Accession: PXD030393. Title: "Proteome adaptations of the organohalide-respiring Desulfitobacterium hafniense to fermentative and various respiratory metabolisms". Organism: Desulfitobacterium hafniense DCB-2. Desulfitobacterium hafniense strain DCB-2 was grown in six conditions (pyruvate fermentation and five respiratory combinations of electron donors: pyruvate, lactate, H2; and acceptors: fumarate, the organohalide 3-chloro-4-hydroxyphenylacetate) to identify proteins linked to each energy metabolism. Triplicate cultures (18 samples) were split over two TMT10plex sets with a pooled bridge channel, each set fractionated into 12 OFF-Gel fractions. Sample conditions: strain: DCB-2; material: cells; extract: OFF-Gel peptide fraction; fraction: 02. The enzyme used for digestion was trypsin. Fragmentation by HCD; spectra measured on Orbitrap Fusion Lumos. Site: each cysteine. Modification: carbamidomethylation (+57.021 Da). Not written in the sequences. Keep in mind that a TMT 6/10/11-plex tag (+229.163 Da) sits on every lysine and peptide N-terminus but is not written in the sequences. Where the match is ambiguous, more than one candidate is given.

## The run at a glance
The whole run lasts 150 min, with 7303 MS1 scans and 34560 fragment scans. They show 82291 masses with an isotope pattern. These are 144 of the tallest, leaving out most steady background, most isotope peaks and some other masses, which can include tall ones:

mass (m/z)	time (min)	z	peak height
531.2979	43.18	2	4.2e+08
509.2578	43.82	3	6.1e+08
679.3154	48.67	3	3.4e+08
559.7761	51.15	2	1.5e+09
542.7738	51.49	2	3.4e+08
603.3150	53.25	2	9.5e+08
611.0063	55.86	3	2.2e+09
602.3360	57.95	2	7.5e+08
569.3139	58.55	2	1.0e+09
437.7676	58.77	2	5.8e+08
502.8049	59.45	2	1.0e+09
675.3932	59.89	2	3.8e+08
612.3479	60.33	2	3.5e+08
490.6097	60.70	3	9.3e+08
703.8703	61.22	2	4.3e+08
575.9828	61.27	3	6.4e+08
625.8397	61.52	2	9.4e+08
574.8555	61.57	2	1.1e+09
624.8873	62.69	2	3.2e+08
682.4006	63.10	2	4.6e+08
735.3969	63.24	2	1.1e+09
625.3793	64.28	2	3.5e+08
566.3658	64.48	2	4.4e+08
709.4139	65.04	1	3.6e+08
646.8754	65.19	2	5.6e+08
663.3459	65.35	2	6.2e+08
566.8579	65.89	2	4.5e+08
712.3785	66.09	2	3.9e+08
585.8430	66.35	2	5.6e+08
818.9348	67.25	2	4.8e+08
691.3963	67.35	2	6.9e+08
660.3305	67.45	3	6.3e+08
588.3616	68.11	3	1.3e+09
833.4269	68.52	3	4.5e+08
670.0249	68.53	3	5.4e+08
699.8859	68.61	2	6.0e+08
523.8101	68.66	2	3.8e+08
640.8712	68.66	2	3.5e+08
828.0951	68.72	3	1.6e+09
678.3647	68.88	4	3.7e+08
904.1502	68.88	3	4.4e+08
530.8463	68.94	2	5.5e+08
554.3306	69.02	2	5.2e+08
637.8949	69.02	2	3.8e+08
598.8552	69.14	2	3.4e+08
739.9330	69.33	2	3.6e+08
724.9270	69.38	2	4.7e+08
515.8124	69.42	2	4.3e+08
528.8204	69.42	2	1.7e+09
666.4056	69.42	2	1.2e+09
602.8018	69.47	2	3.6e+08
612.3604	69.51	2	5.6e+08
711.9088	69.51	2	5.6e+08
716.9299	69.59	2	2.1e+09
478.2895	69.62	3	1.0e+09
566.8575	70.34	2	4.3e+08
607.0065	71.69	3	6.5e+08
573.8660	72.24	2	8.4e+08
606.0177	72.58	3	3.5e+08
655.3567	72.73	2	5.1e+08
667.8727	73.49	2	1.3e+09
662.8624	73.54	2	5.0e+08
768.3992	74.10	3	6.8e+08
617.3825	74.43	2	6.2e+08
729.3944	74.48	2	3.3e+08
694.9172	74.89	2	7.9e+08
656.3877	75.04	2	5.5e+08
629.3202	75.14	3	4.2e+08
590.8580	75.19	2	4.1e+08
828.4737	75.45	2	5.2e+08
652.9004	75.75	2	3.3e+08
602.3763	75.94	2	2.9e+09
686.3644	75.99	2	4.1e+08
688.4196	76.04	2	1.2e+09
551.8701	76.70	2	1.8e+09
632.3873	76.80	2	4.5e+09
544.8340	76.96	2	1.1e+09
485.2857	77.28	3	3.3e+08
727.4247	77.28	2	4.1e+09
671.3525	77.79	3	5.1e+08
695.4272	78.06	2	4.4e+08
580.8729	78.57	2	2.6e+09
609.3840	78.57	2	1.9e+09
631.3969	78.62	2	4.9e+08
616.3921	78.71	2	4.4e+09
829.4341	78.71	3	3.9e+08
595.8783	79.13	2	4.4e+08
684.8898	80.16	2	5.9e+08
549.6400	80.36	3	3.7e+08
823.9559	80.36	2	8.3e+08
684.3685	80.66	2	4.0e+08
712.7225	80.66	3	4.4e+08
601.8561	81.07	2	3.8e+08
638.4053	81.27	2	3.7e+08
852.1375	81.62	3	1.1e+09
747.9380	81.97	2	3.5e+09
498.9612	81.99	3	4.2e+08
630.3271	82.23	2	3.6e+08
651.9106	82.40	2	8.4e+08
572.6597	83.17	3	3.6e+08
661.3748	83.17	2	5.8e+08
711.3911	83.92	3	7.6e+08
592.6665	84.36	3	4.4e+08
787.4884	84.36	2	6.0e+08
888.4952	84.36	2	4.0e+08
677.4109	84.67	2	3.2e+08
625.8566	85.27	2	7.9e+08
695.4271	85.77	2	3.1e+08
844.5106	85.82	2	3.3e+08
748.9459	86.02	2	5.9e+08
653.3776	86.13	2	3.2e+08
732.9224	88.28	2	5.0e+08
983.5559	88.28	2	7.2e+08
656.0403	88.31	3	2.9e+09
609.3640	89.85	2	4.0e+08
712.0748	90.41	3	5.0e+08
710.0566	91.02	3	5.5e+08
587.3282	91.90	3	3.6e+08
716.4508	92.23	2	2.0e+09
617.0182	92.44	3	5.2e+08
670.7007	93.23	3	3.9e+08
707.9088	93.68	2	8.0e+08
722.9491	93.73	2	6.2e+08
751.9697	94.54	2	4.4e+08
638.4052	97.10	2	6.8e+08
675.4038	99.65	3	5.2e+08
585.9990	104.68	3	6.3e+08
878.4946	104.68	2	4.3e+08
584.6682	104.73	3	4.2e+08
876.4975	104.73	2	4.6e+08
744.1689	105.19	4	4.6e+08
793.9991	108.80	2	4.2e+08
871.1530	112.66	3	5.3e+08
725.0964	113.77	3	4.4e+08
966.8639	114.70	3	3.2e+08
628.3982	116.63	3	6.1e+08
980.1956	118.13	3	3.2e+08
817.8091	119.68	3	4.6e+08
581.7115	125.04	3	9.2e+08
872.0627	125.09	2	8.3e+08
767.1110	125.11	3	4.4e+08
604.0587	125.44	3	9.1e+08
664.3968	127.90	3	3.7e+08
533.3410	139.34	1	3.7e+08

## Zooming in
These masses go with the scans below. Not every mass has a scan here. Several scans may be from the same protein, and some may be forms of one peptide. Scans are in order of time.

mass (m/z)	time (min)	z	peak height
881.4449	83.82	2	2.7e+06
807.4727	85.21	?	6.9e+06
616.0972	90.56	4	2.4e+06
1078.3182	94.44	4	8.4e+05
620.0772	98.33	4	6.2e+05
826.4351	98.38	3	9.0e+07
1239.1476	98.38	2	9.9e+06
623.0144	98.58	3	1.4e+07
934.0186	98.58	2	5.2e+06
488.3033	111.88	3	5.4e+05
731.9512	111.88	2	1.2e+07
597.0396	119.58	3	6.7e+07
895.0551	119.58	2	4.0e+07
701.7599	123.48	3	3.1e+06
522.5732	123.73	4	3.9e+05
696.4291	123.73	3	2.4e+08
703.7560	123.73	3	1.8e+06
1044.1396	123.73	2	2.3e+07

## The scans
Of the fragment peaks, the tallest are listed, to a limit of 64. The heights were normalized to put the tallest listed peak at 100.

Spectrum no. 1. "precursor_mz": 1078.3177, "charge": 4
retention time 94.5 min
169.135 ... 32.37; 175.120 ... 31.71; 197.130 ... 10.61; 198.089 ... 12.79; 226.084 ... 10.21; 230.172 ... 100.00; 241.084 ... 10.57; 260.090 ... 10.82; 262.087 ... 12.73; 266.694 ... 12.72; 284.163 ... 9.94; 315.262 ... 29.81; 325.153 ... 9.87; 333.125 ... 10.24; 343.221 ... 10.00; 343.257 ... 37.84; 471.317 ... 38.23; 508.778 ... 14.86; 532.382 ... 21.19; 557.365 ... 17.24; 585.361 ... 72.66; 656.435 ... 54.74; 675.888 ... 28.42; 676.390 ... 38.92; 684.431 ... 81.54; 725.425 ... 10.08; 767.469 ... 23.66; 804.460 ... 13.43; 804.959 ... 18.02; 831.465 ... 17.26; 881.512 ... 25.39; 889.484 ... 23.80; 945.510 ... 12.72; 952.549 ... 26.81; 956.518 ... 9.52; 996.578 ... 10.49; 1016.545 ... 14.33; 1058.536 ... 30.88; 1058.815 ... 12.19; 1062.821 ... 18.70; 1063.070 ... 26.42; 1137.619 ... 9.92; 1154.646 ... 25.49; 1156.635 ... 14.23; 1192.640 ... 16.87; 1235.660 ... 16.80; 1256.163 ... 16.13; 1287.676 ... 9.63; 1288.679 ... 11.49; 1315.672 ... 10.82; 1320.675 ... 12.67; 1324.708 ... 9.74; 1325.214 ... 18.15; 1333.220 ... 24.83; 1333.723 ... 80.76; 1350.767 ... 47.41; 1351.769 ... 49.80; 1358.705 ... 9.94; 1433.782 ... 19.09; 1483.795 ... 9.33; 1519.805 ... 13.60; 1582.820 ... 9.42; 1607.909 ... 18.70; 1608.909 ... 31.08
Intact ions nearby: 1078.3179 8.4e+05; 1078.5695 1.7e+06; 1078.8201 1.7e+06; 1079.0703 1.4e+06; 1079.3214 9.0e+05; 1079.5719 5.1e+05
Best candidate: IQNVM[+15.9949]NAQEGDSLPVSAFVGREDGTVPVGTTAYEKR
Confidence: strong, 90%
Source protein: Pyruvate:ferredoxin oxidoreductase (Dhaf_0054, B8FY18)
Interpreted peaks: y1 175.120; y2 532.382; y2++ 266.694; y6 996.578; y8 1154.646; y10 1350.767; y10++ 675.888; y11++ 725.425; y13 1607.909; y13++ 804.460; y23++ 1333.220; b1 343.257; b2 471.317; b3 585.361; b4 684.431; b5 831.465; b6 945.510; b7 1016.545; y8-NH3 1137.619; y23-NH3++ 1324.708; b5-CH4SO 767.469; b6-CH4SO 881.512; b7-CH4SO 952.549; a1 315.262; a3 557.365; a4 656.435; internal-PV-CO 169.135; internal-PV 197.130; internal-GDS 260.090; internal-M[+15.9949]N 262.087; internal-PVS 284.163; internal-M[+15.9949]NA 333.125; tag ion 230.172; y10++ isotope 676.390; y13++ isotope 804.959; y23-NH3++ isotope 1325.214; y10 isotope 1351.769; y13 isotope 1608.909

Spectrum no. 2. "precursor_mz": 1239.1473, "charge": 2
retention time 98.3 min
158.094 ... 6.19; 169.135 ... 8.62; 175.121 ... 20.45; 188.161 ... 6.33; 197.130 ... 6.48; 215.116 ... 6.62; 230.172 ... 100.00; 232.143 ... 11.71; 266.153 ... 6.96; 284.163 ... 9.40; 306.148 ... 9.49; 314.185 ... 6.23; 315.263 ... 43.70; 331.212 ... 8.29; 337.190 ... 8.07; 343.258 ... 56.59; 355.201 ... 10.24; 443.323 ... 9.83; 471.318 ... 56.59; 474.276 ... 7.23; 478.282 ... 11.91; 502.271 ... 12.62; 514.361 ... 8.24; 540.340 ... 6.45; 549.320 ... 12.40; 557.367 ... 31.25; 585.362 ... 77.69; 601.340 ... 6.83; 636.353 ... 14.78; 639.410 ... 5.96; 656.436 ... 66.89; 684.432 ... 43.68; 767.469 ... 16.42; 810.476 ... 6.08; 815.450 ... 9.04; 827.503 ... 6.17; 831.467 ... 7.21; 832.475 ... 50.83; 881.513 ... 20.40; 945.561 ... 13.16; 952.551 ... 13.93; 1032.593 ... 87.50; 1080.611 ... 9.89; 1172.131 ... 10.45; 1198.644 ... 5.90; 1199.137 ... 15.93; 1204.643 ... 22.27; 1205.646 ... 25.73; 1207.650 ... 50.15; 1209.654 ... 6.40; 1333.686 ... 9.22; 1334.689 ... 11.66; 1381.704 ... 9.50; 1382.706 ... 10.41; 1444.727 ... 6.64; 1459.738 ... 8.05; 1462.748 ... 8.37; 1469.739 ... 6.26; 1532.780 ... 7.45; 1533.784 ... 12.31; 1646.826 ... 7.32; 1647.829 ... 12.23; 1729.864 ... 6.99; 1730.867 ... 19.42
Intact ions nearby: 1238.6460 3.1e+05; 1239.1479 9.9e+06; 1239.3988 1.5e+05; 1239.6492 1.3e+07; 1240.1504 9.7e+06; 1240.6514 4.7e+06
Compared with scan 1, this peptide measures about 1832.96 Da lighter. Shared peaks include that scan's b1, b2, b3, b4, b5 and y1.
Best candidate: IQNVM[+15.9949]NAQEGDSLPVSAFVGR
Confidence: very strong, 99%
Source protein: Pyruvate:ferredoxin oxidoreductase (Dhaf_0054, B8FY18)
Interpreted peaks: y1 175.121; y2 232.143; y3 331.212; y4 478.282; y5 549.320; y6 636.353; y8 832.475; y9 945.561; y10 1032.593; y12 1204.643; y13 1333.686; y15 1532.780; y16 1646.826; b1 343.258; b2 471.318; b3 585.362; b4 684.432; b5 831.467; y1-NH3 158.094; y2-NH3 215.116; y3-NH3 314.185; y8-NH3 815.450; y14-NH3 1444.727; y17-CH4SO 1729.864; b5-CH4SO 767.469; b6-CH4SO 881.513; b7-CH4SO 952.551; b8-CH4SO 1080.611; b9-CH4SO 1209.654; b11-CH4SO 1381.704; a1 315.263; a2 443.323; a3 557.367; a4 656.436; internal-PV-CO 169.135; internal-PV 197.130; internal-PVS-H2O 266.153; internal-PVS 284.163; internal-SAF 306.148; internal-PVSA 355.201; internal-PVSAF 502.271; internal-PVSAFV 601.340; tag ion 230.172; y12 isotope 1205.646; y13 isotope 1334.689; b11-CH4SO isotope 1382.706; y15 isotope 1533.784; y16 isotope 1647.829

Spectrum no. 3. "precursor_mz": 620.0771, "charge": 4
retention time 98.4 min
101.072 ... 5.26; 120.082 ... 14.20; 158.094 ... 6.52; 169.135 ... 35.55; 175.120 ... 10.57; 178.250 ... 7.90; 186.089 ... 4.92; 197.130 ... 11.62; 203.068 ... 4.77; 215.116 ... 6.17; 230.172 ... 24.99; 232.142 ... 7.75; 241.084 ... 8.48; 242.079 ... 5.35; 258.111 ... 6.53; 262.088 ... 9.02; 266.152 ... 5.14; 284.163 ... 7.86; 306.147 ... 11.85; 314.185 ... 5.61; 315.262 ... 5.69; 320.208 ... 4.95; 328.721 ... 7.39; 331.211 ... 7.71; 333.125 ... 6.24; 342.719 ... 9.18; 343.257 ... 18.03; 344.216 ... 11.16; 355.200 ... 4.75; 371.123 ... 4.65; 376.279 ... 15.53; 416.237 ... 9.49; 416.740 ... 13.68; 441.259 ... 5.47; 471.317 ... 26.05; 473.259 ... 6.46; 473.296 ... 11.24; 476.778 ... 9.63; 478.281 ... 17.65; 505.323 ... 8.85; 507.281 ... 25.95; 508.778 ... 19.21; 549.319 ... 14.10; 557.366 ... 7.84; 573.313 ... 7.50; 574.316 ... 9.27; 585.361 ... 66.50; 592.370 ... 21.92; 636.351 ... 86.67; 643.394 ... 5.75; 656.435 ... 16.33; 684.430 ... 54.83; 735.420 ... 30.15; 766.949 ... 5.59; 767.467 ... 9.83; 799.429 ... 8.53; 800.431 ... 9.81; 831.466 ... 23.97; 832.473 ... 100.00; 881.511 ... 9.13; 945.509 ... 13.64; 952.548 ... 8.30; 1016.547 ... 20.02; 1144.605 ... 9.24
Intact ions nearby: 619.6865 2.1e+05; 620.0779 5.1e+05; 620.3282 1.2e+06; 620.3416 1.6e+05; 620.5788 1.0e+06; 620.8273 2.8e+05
Same neutral mass as scan 2, at another charge and at about the same time. The peaks in common include that scan's b5, y1, y2, y3, y4, y5, y6 and y8.
Best candidate: IQNVM[+15.9949]NAQEGDSLPVSAFVGR
Confidence: very strong, 99%
Source protein: Pyruvate:ferredoxin oxidoreductase (Dhaf_0054, B8FY18)
Interpreted peaks: y1 175.120; y2 232.142; y3 331.211; y4 478.281; y5 549.319; y6 636.351; y7 735.420; y8 832.473; y8++ 416.740; y11++ 574.316; b1 343.257; b2 471.317; b3 585.361; b4 684.430; b5 831.466; b6 945.509; b7 1016.547; b8 1144.605; y1-NH3 158.094; y2-NH3 215.116; y3-NH3 314.185; b5-CH4SO 767.467; b6-CH4SO 881.511; b7-CH4SO 952.548; a1 315.262; a3 557.366; a4 656.435; internal-PV-CO 169.135; internal-NA 186.089; internal-PV 197.130; internal-DS 203.068; internal-QE 258.111; internal-M[+15.9949]N 262.088; internal-PVS-H2O 266.152; internal-PVS 284.163; internal-SAF 306.147; internal-M[+15.9949]NA 333.125; internal-PVSA 355.200; imm. Q 101.072; imm. F 120.082; tag ion 230.172

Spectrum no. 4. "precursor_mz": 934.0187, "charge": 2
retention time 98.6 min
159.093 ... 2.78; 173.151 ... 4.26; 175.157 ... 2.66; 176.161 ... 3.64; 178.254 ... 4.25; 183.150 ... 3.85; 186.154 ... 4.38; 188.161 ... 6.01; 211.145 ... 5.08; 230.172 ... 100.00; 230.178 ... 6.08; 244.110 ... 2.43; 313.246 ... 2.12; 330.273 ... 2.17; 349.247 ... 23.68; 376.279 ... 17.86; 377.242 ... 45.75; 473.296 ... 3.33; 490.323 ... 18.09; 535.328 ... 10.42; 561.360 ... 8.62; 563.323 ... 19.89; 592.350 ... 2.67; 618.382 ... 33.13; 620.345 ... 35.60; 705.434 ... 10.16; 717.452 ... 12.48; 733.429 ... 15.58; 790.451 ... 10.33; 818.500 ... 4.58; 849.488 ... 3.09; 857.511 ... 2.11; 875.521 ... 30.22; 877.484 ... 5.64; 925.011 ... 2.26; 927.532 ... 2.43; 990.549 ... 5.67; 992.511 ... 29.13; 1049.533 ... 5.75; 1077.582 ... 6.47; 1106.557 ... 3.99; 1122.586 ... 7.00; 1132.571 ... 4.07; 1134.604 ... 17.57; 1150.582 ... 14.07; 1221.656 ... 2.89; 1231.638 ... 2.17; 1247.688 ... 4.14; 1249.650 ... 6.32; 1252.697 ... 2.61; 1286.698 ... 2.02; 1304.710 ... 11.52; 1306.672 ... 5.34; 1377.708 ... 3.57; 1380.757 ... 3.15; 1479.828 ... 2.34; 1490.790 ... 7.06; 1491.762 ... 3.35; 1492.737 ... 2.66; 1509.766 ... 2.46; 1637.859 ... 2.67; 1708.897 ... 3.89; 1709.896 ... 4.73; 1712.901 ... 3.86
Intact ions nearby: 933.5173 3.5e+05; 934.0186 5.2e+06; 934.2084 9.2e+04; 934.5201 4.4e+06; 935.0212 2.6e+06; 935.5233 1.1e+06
Best candidate: FWGLGSDGTVGANK
Confidence: very strong, 99%
Source protein: Pyruvate:ferredoxin oxidoreductase (Dhaf_0054, B8FY18)
Interpreted peaks: y1 376.279; y2 490.323; y3 561.360; y4 618.382; y5 717.452; y6 818.500; y7 875.521; y8 990.549; y9 1077.582; y10 1134.604; y11 1247.688; y12 1304.710; y13 1490.790; b1 377.242; b2 563.323; b3 620.345; b4 733.429; b5 790.451; b6 877.484; b7 992.511; b8 1049.533; b9 1150.582; b10 1249.650; b11 1306.672; b12 1377.708; b13 1491.762; y2-NH3 473.296; y7-H2O 857.511; y12-H2O 1286.698; b9-H2O 1132.571; b10-H2O 1231.638; a1 349.247; a2 535.328; a3 592.350; a4 705.434; a6 849.488; a9 1122.586; a10 1221.656; precursor-H2O++ 925.011; internal-WG 244.110; imm. W 159.093; tag ion 230.172

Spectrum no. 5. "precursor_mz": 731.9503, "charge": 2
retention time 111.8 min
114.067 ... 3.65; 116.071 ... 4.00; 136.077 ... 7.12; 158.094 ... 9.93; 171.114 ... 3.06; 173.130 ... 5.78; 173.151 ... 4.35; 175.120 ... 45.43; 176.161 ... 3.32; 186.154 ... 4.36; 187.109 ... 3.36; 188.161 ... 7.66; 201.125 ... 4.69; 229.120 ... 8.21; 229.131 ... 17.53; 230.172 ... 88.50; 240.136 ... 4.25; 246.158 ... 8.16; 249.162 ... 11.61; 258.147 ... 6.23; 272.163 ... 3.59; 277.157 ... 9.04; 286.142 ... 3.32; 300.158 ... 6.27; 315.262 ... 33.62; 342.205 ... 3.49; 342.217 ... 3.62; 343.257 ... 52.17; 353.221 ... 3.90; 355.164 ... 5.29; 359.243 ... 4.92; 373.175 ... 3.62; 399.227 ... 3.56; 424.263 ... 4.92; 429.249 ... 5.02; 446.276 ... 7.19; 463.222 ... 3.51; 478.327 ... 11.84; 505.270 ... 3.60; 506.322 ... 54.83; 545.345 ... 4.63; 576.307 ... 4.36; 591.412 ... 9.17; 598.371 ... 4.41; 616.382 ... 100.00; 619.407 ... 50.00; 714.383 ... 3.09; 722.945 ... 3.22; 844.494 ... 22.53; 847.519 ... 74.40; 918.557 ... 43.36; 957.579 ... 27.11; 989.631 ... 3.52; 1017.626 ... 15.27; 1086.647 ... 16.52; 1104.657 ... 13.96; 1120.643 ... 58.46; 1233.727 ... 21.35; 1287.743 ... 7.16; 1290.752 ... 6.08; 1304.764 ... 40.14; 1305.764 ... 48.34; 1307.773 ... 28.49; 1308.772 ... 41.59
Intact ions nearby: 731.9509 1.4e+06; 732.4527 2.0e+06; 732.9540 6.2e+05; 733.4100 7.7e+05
Best candidate: LYIIDAVSIAR
Confidence: very strong, 99%
Source protein: Pyruvate:ferredoxin oxidoreductase (Dhaf_0054, B8FY18)
Interpreted peaks: y1 175.120; y2 246.158; y3 359.243; y4 446.276; y5 545.345; y6 616.382; y8 844.494; y9 957.579; y10 1120.643; b1 343.257; b2 506.322; b3 619.407; b5 847.519; b6 918.557; b7 1017.626; b8 1104.657; y1-NH3 158.094; y2-NH3 229.131; y3-NH3 342.217; y4-NH3 429.249; y6-H2O 598.371; y7-NH3 714.383; b8-H2O 1086.647; a1 315.262; a2 478.327; a3 591.412; a7 989.631; precursor-H2O++ 722.945; internal-AV 171.114; internal-SI-CO 173.130; internal-VS 187.109; internal-SI 201.125; internal-ID 229.120; internal-AVS-H2O 240.136; internal-YI-CO 249.162; internal-AVS 258.147; internal-SIA 272.163; internal-YI 277.157; internal-DAV 286.142; internal-IDA 300.158; internal-IID 342.205; internal-DAVS 373.175; internal-IDAV 399.227; internal-YIID 505.270; imm. Y 136.077; tag ion 230.172

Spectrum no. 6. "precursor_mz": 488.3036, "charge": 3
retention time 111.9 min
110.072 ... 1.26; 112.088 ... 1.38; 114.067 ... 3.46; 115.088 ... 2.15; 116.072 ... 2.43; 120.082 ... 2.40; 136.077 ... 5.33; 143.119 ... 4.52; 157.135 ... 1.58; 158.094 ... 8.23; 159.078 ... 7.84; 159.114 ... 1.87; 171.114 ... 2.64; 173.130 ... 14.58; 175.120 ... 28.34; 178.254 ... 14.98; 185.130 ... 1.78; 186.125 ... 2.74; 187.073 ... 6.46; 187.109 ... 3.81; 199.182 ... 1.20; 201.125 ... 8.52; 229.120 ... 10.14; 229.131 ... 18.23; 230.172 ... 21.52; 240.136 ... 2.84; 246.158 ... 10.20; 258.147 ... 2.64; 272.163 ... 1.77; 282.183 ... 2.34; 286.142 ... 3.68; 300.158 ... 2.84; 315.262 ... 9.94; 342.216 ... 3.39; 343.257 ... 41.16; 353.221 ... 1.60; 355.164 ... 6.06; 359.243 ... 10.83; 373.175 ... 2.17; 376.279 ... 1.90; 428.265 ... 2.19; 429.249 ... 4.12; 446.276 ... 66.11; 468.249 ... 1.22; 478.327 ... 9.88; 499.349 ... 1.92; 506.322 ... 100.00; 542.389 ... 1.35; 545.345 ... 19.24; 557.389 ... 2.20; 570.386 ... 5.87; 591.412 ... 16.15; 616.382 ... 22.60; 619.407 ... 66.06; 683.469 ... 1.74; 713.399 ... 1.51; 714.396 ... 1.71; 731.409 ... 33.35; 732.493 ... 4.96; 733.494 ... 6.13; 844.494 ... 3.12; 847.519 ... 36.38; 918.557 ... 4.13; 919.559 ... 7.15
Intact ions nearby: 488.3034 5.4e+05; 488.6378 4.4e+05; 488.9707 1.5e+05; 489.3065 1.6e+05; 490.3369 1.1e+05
The same neutral mass as scan 5, in a different charge state and at about the same time. Shared peaks include scan 5's b6, y1, y2, y3, y4, y5, y6 and y8.
Best candidate: LYIIDAVSIAR
Confidence: very strong, 99%
Source protein: Pyruvate:ferredoxin oxidoreductase (Dhaf_0054, B8FY18)
Interpreted peaks: y1 175.120; y2 246.158; y3 359.243; y4 446.276; y5 545.345; y6 616.382; y7 731.409; y8 844.494; b1 343.257; b2 506.322; b3 619.407; b4 732.493; b5 847.519; b6 918.557; y1-NH3 158.094; y2-NH3 229.131; y3-NH3 342.216; y4-H2O 428.265; y4-NH3 429.249; y7-H2O 713.399; a1 315.262; a2 478.327; a3 591.412; internal-AV-CO 143.119; internal-IA-CO 157.135; internal-DA-CO 159.078; internal-VS-CO 159.114; internal-AV 171.114; internal-SI-CO 173.130; internal-IA 185.130; internal-DA 187.073; internal-VS 187.109; internal-SI 201.125; internal-ID 229.120; internal-AVS-H2O 240.136; internal-AVS 258.147; internal-SIA 272.163; internal-DAV 286.142; internal-IDA 300.158; internal-DAVS 373.175; imm. R-NH3 112.088; imm. Y 136.077; tag ion 230.172

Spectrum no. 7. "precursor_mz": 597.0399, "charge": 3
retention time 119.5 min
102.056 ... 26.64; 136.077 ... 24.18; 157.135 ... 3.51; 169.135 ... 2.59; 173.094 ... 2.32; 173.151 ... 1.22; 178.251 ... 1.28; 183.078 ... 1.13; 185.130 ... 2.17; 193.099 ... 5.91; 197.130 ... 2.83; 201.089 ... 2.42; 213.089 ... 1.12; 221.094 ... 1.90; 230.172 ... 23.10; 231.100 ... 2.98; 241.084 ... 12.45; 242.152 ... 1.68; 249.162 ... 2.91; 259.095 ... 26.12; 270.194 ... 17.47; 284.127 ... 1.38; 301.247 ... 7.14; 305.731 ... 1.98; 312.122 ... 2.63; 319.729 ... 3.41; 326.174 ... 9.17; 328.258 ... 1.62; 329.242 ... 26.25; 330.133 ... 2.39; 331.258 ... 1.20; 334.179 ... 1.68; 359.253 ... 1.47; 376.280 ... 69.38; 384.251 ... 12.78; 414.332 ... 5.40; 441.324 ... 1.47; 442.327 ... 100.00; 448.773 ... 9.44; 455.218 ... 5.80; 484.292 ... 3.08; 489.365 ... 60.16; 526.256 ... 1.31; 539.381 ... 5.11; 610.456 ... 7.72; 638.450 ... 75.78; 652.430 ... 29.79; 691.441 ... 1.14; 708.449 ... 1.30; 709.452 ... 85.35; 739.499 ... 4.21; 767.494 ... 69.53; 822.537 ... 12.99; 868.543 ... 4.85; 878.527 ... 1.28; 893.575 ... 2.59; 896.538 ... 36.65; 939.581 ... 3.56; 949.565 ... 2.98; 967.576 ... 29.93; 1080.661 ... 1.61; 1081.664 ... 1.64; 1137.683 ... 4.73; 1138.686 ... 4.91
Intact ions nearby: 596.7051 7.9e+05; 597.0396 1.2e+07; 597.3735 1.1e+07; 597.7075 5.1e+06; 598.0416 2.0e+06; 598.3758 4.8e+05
Best candidate: VIPVEEALGYLK
Confidence: very strong, 99%
Source protein: Pyruvate:ferredoxin oxidoreductase (Dhaf_0054, B8FY18)
Interpreted peaks: y1 376.280; y2 489.365; y3 652.430; y4 709.452; y5 822.537; y6 893.575; b1 329.242; b2 442.327; b3 539.381; b4 638.450; b5 767.494; b6 896.538; b7 967.576; b8 1080.661; b9 1137.683; y1-NH3 359.253; y4-H2O 691.441; b6-H2O 878.527; b7-H2O 949.565; a1 301.247; a2 414.332; a4 610.456; a5 739.499; a6 868.543; a7 939.581; internal-AL-CO 157.135; internal-PV-CO 169.135; internal-EA-CO 173.094; internal-EA-H2O 183.078; internal-AL 185.130; internal-GY-CO 193.099; internal-PV 197.130; internal-EA 201.089; internal-GY 221.094; internal-EE-CO 231.100; internal-EE-H2O 241.084; internal-ALG 242.152; internal-EE 259.095; internal-EEA-H2O 312.122; internal-PVE 326.174; internal-EEA 330.133; internal-LGY 334.179; internal-PVEE 455.218; internal-PVEEA 526.256; imm. E 102.056; imm. Y 136.077; tag ion 230.172; b8 isotope 1081.664; b9 isotope 1138.686

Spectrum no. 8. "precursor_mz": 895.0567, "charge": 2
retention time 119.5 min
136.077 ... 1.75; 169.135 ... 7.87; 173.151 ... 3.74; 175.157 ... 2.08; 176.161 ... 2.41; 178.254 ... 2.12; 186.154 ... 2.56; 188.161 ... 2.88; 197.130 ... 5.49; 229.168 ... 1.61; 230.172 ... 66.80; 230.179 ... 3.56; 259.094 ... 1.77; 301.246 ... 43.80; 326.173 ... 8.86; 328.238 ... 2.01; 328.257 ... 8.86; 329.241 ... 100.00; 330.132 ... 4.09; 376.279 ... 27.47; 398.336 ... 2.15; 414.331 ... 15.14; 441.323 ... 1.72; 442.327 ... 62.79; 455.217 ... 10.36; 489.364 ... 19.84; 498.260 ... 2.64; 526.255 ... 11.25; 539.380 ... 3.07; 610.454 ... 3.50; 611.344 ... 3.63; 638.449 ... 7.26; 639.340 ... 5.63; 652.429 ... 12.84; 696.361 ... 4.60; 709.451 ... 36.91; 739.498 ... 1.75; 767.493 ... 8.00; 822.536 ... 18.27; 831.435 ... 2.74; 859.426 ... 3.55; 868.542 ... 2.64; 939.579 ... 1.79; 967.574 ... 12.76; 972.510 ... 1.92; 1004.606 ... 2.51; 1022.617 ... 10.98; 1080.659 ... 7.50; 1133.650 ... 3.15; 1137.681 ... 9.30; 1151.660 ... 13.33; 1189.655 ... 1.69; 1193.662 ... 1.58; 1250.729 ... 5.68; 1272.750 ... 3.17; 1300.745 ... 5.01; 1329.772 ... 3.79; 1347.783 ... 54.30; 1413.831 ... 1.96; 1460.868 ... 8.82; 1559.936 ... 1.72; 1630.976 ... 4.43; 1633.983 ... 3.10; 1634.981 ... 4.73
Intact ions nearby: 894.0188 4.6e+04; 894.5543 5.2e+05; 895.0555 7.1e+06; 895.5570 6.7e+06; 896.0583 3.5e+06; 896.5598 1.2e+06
The same neutral mass as scan 7, in a different charge state and at about the same time. The peaks in common include scan 7's b7, b8, b9, y1, y2, y3, y4 and y5.
Best candidate: VIPVEEALGYLK
Confidence: very strong, 99%
Source protein: Pyruvate:ferredoxin oxidoreductase (Dhaf_0054, B8FY18)
Interpreted peaks: y1 376.279; y2 489.364; y3 652.429; y4 709.451; y5 822.536; y7 1022.617; y8 1151.660; y9 1250.729; y10 1347.783; y11 1460.868; b1 329.241; b2 442.327; b3 539.380; b4 638.449; b5 767.493; b7 967.574; b8 1080.659; b9 1137.681; b10 1300.745; b11 1413.831; y7-H2O 1004.606; y8-H2O 1133.650; y10-H2O 1329.772; a1 301.246; a2 414.331; a4 610.454; a5 739.498; a7 939.579; a10 1272.750; internal-PV-CO 169.135; internal-PV 197.130; internal-EE 259.094; internal-PVE 326.173; internal-EEA 330.132; internal-PVEE 455.217; internal-PVEEA 526.255; internal-PVEEAL 639.340; imm. Y 136.077; tag ion 230.172

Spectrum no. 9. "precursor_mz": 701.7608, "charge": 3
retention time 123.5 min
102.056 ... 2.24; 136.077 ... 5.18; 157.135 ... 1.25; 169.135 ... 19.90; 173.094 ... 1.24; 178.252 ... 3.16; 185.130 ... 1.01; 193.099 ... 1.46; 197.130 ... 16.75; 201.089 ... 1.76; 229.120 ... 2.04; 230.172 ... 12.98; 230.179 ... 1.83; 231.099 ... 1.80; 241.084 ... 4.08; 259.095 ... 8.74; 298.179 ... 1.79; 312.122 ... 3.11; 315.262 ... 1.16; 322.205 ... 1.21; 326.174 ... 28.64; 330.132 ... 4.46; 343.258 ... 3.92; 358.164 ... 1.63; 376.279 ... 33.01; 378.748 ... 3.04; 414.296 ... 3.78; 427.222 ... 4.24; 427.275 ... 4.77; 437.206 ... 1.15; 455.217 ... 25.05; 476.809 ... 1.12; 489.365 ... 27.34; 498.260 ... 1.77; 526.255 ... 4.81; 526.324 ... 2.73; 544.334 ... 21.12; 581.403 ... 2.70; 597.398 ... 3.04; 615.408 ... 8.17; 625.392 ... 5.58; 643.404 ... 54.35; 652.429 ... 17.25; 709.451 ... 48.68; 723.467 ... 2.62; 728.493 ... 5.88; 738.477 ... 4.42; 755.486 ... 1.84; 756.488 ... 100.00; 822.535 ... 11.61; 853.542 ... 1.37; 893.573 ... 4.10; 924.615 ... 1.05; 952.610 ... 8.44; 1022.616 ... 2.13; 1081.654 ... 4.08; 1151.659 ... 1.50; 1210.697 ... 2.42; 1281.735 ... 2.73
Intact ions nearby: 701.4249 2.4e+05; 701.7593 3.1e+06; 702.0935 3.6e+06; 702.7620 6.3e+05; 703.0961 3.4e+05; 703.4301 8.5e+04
Best candidate: no reliable match

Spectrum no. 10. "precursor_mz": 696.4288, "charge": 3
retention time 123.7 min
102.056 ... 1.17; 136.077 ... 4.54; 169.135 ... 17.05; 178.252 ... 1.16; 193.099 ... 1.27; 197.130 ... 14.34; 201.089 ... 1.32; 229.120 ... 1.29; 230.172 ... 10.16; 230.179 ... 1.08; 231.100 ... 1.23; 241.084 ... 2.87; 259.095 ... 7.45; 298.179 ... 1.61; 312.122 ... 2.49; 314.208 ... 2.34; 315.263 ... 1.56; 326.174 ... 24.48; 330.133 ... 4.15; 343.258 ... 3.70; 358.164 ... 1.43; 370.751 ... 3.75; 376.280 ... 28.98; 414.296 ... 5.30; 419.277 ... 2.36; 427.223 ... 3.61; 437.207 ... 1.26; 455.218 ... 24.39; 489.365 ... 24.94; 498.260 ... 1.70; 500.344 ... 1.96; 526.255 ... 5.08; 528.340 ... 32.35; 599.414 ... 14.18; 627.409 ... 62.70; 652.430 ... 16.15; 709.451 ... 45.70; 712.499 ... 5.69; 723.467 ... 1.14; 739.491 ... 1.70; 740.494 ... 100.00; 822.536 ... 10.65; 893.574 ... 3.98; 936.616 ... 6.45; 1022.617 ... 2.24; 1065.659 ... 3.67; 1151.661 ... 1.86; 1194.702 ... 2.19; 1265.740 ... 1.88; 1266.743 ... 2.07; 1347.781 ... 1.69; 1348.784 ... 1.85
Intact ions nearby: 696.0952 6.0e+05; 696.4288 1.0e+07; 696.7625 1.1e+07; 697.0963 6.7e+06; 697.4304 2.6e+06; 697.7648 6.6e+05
Against scan 8, this peptide measures about 298.17 Da heavier. Recurring here: scan 8's y1, y2, y3, y4, y5, y7, y8 and y10. Moved by the same mass: scan 8's b1 to 627.409 (b4 here), b2 to 740.494 (b5 here), b4 to 936.616 (b7 here), b5 to 1065.659 (b8 here), b7 to 1265.740 (b10 here).
Best candidate: LANVIPVEEALGYLK
Confidence: very strong, 99%
Source protein: Pyruvate:ferredoxin oxidoreductase (Dhaf_0054, B8FY18)
Interpreted peaks: y1 376.280; y2 489.365; y3 652.430; y4 709.451; y5 822.536; y6 893.574; y7 1022.617; y8 1151.661; y10 1347.781; b1 343.258; b2 414.296; b3 528.340; b4 627.409; b5 740.494; b7 936.616; b8 1065.659; b9 1194.702; b10 1265.740; b5-NH3 723.467; a1 315.263; a3 500.344; a4 599.414; a5 712.499; internal-PV-CO 169.135; internal-PV 197.130; internal-EA 201.089; internal-VE 229.120; internal-EE-CO 231.100; internal-EE-H2O 241.084; internal-EE 259.095; internal-EEA-H2O 312.122; internal-PVE 326.174; internal-EEA 330.133; internal-VEE 358.164; internal-PVEE 455.218; internal-PVEEA 526.255; imm. E 102.056; imm. Y 136.077; tag ion 230.172; b10 isotope 1266.743; y10 isotope 1348.784

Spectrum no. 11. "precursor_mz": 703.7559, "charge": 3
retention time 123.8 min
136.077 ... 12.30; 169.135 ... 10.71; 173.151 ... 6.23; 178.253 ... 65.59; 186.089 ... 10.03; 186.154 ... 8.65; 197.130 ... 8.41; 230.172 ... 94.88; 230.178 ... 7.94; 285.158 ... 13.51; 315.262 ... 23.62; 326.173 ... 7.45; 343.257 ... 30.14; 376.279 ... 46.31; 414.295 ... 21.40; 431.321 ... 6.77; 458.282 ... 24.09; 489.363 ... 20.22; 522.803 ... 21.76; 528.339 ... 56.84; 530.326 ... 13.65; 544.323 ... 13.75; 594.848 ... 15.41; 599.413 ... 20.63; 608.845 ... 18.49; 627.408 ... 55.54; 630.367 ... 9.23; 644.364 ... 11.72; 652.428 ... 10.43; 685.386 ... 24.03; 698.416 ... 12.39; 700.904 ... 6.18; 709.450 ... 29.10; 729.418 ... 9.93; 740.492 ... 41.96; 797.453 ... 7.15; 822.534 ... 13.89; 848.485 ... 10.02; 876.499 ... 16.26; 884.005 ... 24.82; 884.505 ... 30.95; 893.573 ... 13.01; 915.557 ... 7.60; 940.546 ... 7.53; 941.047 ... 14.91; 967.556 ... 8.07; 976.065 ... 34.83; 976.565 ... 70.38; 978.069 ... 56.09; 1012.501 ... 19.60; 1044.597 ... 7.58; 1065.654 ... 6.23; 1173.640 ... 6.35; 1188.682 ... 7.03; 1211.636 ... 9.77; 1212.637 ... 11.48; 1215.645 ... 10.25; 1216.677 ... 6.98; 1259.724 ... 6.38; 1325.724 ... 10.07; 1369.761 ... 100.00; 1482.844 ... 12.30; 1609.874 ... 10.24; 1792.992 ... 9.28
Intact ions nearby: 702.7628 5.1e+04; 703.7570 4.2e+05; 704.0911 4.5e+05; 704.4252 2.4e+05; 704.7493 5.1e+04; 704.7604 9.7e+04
Against scan 10, the neutral mass is about 21.98 Da heavier. Recurring here: scan 10's b5, b8, y1, y2, y3, y4, y5 and y6. Shifted by that mass: scan 10's b9 to 1216.677, y7 to 1044.597, y8 to 1173.640, y10 to 1369.761.
Best candidate: LANVIPVEEALGYLK, carrying a sodium ion in place of a proton (+21.982 Da) at an undetermined site
Confidence: strong, 90%
Source protein: Pyruvate:ferredoxin oxidoreductase (Dhaf_0054, B8FY18)
Interpreted peaks: y1 376.279; y2 489.363; y3 652.428; y4 709.450; y5 822.534; y6 893.573; y7 1044.597; y7++ 522.803; y8 1173.640; y10 1369.761; y10++ 685.386; y11 1482.844; y13++ 848.485; y14++ 884.005; b1 343.257; b2 414.295; b3 528.339; b4 627.408; b5 740.492; b8 1065.654; b9 1216.677; a1 315.262; a4 599.413; a9 1188.682; internal-PV-CO 169.135; internal-AN 186.089; internal-PV 197.130; internal-ANV 285.158; internal-PVE 326.173; imm. Y 136.077; tag ion 230.172; y14++ isotope 884.505

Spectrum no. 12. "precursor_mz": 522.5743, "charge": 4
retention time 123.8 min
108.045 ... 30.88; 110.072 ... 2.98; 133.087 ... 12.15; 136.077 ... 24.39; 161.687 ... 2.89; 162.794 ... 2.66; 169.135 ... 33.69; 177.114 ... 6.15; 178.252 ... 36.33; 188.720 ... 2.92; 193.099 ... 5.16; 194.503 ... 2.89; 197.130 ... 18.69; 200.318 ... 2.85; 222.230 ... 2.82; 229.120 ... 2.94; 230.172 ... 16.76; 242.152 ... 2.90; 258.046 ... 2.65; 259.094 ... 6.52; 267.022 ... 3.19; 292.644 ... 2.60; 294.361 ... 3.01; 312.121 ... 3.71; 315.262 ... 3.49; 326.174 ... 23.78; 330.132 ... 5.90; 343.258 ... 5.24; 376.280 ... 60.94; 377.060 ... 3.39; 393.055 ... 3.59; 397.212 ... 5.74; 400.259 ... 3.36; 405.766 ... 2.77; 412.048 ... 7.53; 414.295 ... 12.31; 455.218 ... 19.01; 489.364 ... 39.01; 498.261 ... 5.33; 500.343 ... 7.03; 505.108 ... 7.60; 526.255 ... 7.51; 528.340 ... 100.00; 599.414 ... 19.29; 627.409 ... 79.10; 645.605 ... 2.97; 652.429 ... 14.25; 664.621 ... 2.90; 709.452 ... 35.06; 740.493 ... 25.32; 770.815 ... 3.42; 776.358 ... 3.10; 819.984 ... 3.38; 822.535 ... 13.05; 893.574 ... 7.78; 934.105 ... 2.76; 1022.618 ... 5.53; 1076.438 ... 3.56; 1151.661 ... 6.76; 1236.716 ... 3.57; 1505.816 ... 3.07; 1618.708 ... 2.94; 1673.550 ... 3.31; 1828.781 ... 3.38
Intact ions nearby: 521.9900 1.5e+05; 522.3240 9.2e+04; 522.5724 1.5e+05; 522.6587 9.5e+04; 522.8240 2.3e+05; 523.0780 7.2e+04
The same neutral mass as scan 10, in a different charge state and at about the same time. Recurring here: that scan's y1, y2, y3, y4, y5, y6, y7 and y8.
Best candidate: LANVIPVEEALGYLK
Confidence: very strong, 99%
Source protein: Pyruvate:ferredoxin oxidoreductase (Dhaf_0054, B8FY18)
Interpreted peaks: y1 376.280; y2 489.364; y3 652.429; y4 709.452; y5 822.535; y6 893.574; y7 1022.618; y8 1151.661; b1 343.258; b2 414.295; b3 528.340; b4 627.409; b5 740.493; a1 315.262; a3 500.343; a4 599.414; internal-PV-CO 169.135; internal-PV 197.130; internal-VE 229.120; internal-ALG 242.152; internal-EE 259.094; internal-EEA-H2O 312.121; internal-PVE 326.174; internal-EEA 330.132; internal-PVEE 455.218; internal-PVEEA 526.255; imm. Y 136.077; tag ion 230.172

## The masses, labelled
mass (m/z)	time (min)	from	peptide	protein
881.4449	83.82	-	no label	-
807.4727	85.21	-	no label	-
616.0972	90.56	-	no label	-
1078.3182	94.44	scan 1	IQNVM[+15.9949]NAQEGDSLPVSAFVGREDGTVPVGTTAYEKR	Pyruvate:ferredoxin oxidoreductase (B8FY18)
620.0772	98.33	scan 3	IQNVM[+15.9949]NAQEGDSLPVSAFVGR	Pyruvate:ferredoxin oxidoreductase (B8FY18)
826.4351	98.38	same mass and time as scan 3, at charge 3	IQNVM[+15.9949]NAQEGDSLPVSAFVGR	Pyruvate:ferredoxin oxidoreductase (B8FY18)
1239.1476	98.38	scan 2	IQNVM[+15.9949]NAQEGDSLPVSAFVGR	Pyruvate:ferredoxin oxidoreductase (B8FY18)
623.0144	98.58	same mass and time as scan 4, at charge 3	FWGLGSDGTVGANK	Pyruvate:ferredoxin oxidoreductase (B8FY18)
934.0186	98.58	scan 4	FWGLGSDGTVGANK	Pyruvate:ferredoxin oxidoreductase (B8FY18)
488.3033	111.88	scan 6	LYIIDAVSIAR	Pyruvate:ferredoxin oxidoreductase (B8FY18)
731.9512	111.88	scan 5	LYIIDAVSIAR	Pyruvate:ferredoxin oxidoreductase (B8FY18)
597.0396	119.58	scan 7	VIPVEEALGYLK	Pyruvate:ferredoxin oxidoreductase (B8FY18)
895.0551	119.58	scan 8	VIPVEEALGYLK	Pyruvate:ferredoxin oxidoreductase (B8FY18)
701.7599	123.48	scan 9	no label	-
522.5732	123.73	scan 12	LANVIPVEEALGYLK	Pyruvate:ferredoxin oxidoreductase (B8FY18)
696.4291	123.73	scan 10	LANVIPVEEALGYLK	Pyruvate:ferredoxin oxidoreductase (B8FY18)
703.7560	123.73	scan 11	LANVIPVEEALGYLK plus a sodium ion in place of a proton (+21.982 Da), site not determined	Pyruvate:ferredoxin oxidoreductase (B8FY18)
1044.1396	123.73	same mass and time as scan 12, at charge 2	LANVIPVEEALGYLK	Pyruvate:ferredoxin oxidoreductase (B8FY18)

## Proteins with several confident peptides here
- Scans 1, 2, 3, 4, 5, 6, 7, 8, 10, 11 and 12: 6 peptides of Pyruvate:ferredoxin oxidoreductase (Dhaf_0054, B8FY18). These scans cover residues 420-433, 538-548, 567-581 and 642-677 of its 1176 residues.